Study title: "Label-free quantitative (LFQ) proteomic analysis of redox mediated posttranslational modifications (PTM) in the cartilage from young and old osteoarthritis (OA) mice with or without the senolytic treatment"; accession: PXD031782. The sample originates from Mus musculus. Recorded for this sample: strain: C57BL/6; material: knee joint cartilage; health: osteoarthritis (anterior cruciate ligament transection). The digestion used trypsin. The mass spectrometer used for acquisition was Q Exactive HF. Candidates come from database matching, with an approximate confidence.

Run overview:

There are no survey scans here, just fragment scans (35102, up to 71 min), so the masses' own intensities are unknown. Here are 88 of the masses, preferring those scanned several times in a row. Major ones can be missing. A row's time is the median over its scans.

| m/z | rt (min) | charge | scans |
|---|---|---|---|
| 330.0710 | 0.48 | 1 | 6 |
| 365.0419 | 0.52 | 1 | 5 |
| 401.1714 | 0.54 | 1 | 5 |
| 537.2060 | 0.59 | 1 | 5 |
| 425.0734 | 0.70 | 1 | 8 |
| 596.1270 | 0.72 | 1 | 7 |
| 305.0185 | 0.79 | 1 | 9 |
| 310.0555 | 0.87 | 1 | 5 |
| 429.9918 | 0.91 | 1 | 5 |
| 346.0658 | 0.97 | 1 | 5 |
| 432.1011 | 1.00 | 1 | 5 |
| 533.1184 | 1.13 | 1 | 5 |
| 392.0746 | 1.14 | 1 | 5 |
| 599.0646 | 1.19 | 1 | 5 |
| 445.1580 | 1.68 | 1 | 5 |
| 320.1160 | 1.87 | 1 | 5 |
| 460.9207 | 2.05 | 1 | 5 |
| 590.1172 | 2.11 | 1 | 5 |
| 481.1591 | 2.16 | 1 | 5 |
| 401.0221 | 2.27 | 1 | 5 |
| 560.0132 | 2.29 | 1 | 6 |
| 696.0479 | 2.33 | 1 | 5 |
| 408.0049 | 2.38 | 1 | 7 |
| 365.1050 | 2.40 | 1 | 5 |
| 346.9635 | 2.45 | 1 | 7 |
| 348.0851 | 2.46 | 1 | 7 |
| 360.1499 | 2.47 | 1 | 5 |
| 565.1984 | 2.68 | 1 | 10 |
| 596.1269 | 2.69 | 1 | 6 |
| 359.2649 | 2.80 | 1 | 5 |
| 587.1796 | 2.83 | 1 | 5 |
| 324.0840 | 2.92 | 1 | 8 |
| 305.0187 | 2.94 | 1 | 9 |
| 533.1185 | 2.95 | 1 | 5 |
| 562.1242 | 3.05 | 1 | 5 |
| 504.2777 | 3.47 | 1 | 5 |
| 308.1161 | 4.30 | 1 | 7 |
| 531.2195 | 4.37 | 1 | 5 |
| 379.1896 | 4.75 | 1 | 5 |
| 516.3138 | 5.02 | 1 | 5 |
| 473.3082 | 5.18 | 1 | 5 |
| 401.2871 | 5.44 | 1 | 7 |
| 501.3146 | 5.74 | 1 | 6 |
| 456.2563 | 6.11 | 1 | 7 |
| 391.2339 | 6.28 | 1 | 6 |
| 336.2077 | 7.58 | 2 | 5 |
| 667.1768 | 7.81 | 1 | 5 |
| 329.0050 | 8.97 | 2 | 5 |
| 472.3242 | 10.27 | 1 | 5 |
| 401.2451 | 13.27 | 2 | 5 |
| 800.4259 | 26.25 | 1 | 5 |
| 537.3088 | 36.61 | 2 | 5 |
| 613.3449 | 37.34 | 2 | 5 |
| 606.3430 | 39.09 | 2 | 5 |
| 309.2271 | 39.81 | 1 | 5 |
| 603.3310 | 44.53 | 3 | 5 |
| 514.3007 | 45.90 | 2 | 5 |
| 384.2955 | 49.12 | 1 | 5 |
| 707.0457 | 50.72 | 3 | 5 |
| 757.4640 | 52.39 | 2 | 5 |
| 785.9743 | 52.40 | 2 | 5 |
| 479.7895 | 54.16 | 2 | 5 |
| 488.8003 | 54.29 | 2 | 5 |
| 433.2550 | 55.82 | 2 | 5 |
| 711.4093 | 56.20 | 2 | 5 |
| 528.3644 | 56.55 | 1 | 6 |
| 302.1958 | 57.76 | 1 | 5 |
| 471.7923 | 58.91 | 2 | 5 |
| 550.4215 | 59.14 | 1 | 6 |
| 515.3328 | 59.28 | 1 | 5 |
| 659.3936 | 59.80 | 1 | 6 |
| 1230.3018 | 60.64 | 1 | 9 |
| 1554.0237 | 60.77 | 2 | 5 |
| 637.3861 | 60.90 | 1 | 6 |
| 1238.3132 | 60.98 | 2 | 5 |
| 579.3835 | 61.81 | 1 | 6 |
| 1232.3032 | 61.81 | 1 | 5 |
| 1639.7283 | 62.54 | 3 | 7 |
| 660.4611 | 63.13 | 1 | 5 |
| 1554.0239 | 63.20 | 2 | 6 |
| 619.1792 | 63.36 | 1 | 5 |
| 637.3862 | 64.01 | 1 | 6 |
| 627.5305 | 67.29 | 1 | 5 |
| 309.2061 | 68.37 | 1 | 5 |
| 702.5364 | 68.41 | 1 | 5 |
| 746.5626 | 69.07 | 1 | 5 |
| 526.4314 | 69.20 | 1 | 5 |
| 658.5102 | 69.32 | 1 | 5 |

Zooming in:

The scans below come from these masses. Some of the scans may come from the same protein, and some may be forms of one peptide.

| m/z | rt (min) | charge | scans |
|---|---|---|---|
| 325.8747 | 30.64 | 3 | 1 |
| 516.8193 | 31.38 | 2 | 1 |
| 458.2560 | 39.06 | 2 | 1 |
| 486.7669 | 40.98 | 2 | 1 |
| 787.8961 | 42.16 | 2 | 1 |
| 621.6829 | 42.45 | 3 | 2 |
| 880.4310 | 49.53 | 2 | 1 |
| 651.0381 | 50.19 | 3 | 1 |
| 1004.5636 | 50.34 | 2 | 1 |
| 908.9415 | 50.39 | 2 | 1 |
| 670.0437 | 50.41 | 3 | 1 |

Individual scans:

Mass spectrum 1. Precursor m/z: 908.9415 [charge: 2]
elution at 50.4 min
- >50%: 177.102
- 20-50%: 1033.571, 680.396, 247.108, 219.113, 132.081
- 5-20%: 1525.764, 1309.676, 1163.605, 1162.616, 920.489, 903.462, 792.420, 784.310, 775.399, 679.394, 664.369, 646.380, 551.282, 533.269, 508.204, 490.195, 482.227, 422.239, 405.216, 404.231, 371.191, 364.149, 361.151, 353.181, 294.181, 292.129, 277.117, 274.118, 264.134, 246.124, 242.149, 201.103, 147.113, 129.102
Peaks accounted for: y1 (147.113), y2 (294.181), y3 (422.239), y4 (551.282), y5 (664.369), y6 (792.420), y7 (920.489), y8 (1033.571), y9 (1162.616), y10 (1309.676), y12 (1525.764), b2 (292.129), b4 (508.204), b6 (784.310), y1-H2O (129.102), y3-H2O (404.231), y3-NH3 (405.216), y4-H2O (533.269), y6-NH3 (775.399), y7-NH3 (903.462), b2-H2O (274.118), b3-H2O (361.151), b4-H2O (490.195), a1 (177.102), a2 (264.134), internal LQ (242.149), internal EF (277.117), internal ELQ-H2O (353.181), internal SEF (364.149), internal ELQ (371.191)
Sequence: [Carbamidomethyl]-FSSEFELQQLEQFK
Match probability: 70%
Could also be: something else 30%
Protein: Aminopeptidase N (Anpep, P97449), if the peptide is right

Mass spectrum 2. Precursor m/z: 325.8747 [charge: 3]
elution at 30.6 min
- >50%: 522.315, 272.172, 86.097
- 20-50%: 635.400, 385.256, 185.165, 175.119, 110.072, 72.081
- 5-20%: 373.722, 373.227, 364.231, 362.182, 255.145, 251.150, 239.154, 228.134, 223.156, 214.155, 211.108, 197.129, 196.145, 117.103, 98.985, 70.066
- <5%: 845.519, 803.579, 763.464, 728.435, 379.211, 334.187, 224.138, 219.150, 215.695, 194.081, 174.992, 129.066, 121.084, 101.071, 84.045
Peaks accounted for: y1 (175.119), y2 (272.172), y3 (385.256), y4 (522.315), y5 (635.400), y6 (763.464), y2-NH3 (255.145), y6-NH3++ (373.722), a2 (185.165), internal IH-CO (223.156), internal VQ (228.134), internal IH (251.150), internal QIH (379.211), P immonium (70.066), V immonium (72.081), Q-NH3 immonium (84.045), L/I immonium (86.097), Q immonium (101.071), H immonium (110.072)
Sequence: LVQIHIPR
Match probability: 99%
Could also be: none found
Protein: Alpha-1-antitrypsin 1-2 (Serpina1b, P22599)

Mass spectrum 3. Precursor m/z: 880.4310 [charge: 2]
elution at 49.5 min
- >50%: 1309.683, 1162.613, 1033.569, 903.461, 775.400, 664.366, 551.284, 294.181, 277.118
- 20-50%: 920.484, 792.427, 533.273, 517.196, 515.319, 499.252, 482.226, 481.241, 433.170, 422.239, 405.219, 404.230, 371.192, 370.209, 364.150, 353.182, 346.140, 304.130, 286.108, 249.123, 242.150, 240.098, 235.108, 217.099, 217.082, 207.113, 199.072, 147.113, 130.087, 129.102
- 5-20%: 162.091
Peaks accounted for: y1 (147.113), y2 (294.181), y3 (422.239), y4 (551.284), y5 (664.366), y6 (792.427), y7 (920.484), y8 (1033.569), y9 (1162.613), y10 (1309.683), b2 (235.108), y1-H2O (129.102), y1-NH3 (130.087), y3-H2O (404.230), y4-H2O (533.273), y6-NH3 (775.400), y7-NH3 (903.461), b2-H2O (217.099), b3-H2O (304.130), b4-H2O (433.170), a2 (207.113), internal SE-H2O (199.072), internal SE (217.082), internal LQ (242.150), internal EF-CO (249.123), internal EF (277.118), internal SEF-H2O (346.140), internal ELQ-H2O (353.182), internal SEF (364.150), internal LQQ (370.209), internal ELQ (371.192), internal ELQQ (499.252)
Sequence: FSSEFELQQLEQFK
Match probability: 99%
Could also be: none found
Protein: Aminopeptidase N (Anpep, P97449)

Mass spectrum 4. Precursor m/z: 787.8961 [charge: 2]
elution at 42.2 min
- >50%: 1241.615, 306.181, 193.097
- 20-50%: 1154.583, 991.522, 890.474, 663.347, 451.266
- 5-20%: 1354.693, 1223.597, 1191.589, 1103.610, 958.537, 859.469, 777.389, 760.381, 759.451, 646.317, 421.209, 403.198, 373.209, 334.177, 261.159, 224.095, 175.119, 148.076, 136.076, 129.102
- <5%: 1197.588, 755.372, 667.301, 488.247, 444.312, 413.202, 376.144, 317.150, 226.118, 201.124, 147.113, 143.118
Peaks accounted for: y1 (175.119), y3 (451.266), y5 (663.347), y6 (777.389), y7 (890.474), y8 (991.522), y9 (1154.583), y10 (1241.615), y11 (1354.693), b2 (334.177), b3 (421.209), y5-NH3 (646.317), y10-H2O (1223.597), b3-H2O (403.198), a1 (193.097), a2 (306.181), internal LS (201.124), Y immonium (136.076)
Sequence: [Carbamidomethyl]-YLSYTLNPDYIR
Match probability: 70%
Could also be: something else 30%
Protein: Aminopeptidase N (Anpep, P97449), if the peptide is right

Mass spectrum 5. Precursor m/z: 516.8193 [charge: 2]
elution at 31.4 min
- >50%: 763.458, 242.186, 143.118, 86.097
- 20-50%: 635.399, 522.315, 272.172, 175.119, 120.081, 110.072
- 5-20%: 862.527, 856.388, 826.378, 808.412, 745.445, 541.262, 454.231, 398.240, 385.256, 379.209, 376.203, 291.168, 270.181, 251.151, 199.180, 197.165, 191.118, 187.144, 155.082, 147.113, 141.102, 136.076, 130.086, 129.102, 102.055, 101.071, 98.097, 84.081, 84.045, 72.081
Against scan 2, the neutral mass is about 57.02 Da heavier. The peaks in common include scan 2's y1, y2, y3, y4, y5 and y6.
Peaks accounted for: y1 (175.119), y2 (272.172), y3 (385.256), y4 (522.315), y5 (635.399), y6 (763.458), y7 (862.527), b2 (270.181), b3 (398.240), a1 (143.118), a2 (242.186), internal IH (251.151), internal QIH (379.209), V immonium (72.081), Q-NH3 immonium (84.045), L/I immonium (86.097), Q immonium (101.071), H immonium (110.072)
Sequence: [Carbamidomethyl]-LVQIHIPR
Match probability: 85%
Could also be: something else 15%
Protein: Alpha-1-antitrypsin 1-2 (Serpina1b, P22599)

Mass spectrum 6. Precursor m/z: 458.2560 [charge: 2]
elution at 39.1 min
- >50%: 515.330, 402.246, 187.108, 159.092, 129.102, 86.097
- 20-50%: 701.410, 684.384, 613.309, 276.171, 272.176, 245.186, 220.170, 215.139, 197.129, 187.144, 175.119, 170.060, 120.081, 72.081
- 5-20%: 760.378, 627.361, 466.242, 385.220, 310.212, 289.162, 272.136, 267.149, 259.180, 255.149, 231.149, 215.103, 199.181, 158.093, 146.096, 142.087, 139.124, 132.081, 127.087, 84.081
Peaks accounted for: y1 (175.119), y2 (289.162), y3 (402.246), y4 (515.330), y5 (701.410), b2 (215.103), y1-NH3 (158.093), y2-NH3 (272.136), y3-NH3 (385.220), y5-NH3 (684.384), a2 (187.108), V immonium (72.081), L/I immonium (86.097), W immonium (159.092)
Sequence: DVWILNR
Match probability: 99%
Could also be: none found
Protein: Aminopeptidase N (Anpep, P97449)

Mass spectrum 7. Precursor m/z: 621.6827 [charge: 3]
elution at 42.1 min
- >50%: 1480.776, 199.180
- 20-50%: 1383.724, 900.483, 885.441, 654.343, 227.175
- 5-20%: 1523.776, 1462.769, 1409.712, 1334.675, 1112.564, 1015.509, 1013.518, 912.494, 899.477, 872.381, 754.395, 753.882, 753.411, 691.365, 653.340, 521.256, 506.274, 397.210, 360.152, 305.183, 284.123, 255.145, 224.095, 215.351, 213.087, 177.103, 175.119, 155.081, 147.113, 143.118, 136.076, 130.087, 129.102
Peaks accounted for: no assignments
Sequence: none found

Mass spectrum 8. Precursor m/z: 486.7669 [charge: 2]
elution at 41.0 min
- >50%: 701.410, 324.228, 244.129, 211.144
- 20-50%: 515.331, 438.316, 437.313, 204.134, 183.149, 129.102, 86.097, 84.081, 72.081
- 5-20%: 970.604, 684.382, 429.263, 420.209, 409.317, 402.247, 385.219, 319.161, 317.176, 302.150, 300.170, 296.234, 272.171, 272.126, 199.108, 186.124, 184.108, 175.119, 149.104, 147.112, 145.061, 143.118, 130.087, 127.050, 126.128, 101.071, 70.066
Relative to scan 6, this peptide measures about 57.02 Da heavier. The peaks in common include that scan's y1, y3, y4 and y5. Shifted by that mass: that scan's b2 to 272.126.
Peaks accounted for: y1 (175.119), y3 (402.247), y4 (515.331), y5 (701.410), b2 (272.126), y3-NH3 (385.219), a1 (145.061), a2 (244.129), V immonium (72.081), L/I immonium (86.097)
Sequence: [Carbamidomethyl]-DVWILNR
Match probability: 60%
Could also be: D[Carbamidomethyl]VWILNR 5%; something else 35%
The peaks do not settle the modification site.
Protein: Aminopeptidase N (Anpep, P97449), if the peptide is right

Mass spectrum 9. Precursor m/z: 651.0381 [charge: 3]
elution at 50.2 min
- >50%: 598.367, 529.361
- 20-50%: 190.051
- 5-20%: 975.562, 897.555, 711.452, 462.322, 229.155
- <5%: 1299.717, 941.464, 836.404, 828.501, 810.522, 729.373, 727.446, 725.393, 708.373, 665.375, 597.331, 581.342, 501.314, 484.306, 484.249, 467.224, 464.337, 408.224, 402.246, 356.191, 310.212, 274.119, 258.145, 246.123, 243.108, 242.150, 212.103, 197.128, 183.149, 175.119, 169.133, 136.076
Peaks accounted for: y1 (175.119), y3 (402.246), y4 (501.314), y5 (598.367), y6 (711.452), y7 (810.522), y8 (897.555), b2 (242.150), b3 (356.191), b4 (484.249), b5 (597.331), b6 (725.393), b8 (941.464), y5-NH3 (581.342), b4-NH3 (467.224), b6-NH3 (708.373), internal VIP (310.212)
Sequence: LQNQLQTDLSVIPVINR
Match probability: 99%
Could also be: none found
Protein: Aminopeptidase N (Anpep, P97449)

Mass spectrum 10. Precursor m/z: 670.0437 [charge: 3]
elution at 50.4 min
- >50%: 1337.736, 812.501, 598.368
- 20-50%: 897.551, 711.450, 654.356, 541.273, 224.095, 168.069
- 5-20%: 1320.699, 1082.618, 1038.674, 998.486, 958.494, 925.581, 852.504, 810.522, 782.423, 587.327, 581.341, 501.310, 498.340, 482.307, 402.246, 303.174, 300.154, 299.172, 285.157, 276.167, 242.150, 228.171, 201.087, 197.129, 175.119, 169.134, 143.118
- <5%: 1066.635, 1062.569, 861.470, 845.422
Compared with scan 9, the neutral mass is about 57.02 Da heavier. The peaks in common include scan 9's y1, y3, y4, y5, y6, y7 and y8. Moved by the same mass: that scan's b2 to 299.172, b4 to 541.273, b5 to 654.356, b6 to 782.423, b8 to 998.486.
Peaks accounted for: y1 (175.119), y3 (402.246), y4 (501.310), y5 (598.368), y6 (711.450), y7 (810.522), y8 (897.551), b2 (299.172), b4 (541.273), b5 (654.356), b6 (782.423), b8 (998.486), y5-NH3 (581.341), y12-NH3 (1337.736), a1 (143.118), internal PV-CO (169.134), internal PV (197.129), internal QL (242.150)
Sequence: [Carbamidomethyl]-LQNQLQTDLSVIPVINR
Match probability: 70%
Could also be: something else 30%
Protein: Aminopeptidase N (Anpep, P97449), if the peptide is right

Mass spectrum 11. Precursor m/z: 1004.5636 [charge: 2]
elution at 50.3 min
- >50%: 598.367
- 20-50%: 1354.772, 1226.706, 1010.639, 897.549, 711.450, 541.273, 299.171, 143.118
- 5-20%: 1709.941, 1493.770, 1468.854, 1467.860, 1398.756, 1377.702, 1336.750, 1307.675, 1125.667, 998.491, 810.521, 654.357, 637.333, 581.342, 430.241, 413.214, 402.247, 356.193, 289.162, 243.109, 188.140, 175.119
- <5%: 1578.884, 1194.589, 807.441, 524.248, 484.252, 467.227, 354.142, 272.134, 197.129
Relative to scan 9, the neutral mass is about 57.02 Da heavier. Recurring here: that scan's y1, y3, y5, y6, y7 and y8. Moved by the same mass: scan 9's b2 to 299.171, b3 to 413.214, b4 to 541.273, b5 to 654.357, b8 to 998.491.
Peaks accounted for: y1 (175.119), y2 (289.162), y3 (402.247), y5 (598.367), y6 (711.450), y7 (810.521), y8 (897.549), y9 (1010.639), y10 (1125.667), y11 (1226.706), y12 (1354.772), y13 (1467.860), y15 (1709.941), b2 (299.171), b3 (413.214), b4 (541.273), b5 (654.357), b8 (998.491), y2-NH3 (272.134), y5-NH3 (581.342), y12-H2O (1336.750), y14-NH3 (1578.884), b4-NH3 (524.248), b5-NH3 (637.333), a1 (143.118), internal PV (197.129), internal QN (243.109), internal NQL (356.193), internal QNQL (484.252), y13 isotope (1468.854)
Sequence: [Carbamidomethyl]-LQNQLQTDLSVIPVINR
Match probability: 55%
Could also be: something else 45%
Protein: Aminopeptidase N (Anpep, P97449), if the peptide is right

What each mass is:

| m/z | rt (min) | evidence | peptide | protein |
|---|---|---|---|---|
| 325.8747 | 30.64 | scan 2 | LVQIHIPR | Serpina1b |
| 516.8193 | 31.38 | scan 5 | [Carbamidomethyl]-LVQIHIPR | Serpina1b |
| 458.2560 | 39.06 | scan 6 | DVWILNR | Anpep |
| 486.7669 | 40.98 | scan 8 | [Carbamidomethyl]-DVWILNR (uncertain) | Anpep, if the peptide is right |
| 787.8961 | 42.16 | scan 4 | [Carbamidomethyl]-YLSYTLNPDYIR (uncertain) | Anpep, if the peptide is right |
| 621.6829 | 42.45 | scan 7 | no label | - |
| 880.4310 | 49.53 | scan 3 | FSSEFELQQLEQFK | Anpep |
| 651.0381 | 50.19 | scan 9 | LQNQLQTDLSVIPVINR | Anpep |
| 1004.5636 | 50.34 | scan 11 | [Carbamidomethyl]-LQNQLQTDLSVIPVINR (uncertain) | Anpep, if the peptide is right |
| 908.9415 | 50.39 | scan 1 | [Carbamidomethyl]-FSSEFELQQLEQFK (uncertain) | Anpep, if the peptide is right |
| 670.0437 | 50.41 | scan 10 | [Carbamidomethyl]-LQNQLQTDLSVIPVINR (uncertain) | Anpep, if the peptide is right |

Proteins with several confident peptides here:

- Scans 3, 6 and 9: 3 peptides of Aminopeptidase N (Anpep, P97449). These scans cover residues 641-657, 836-842 and 908-921 of its 966 residues. Scans 1, 4, 8, 10 and 11 may belong here too.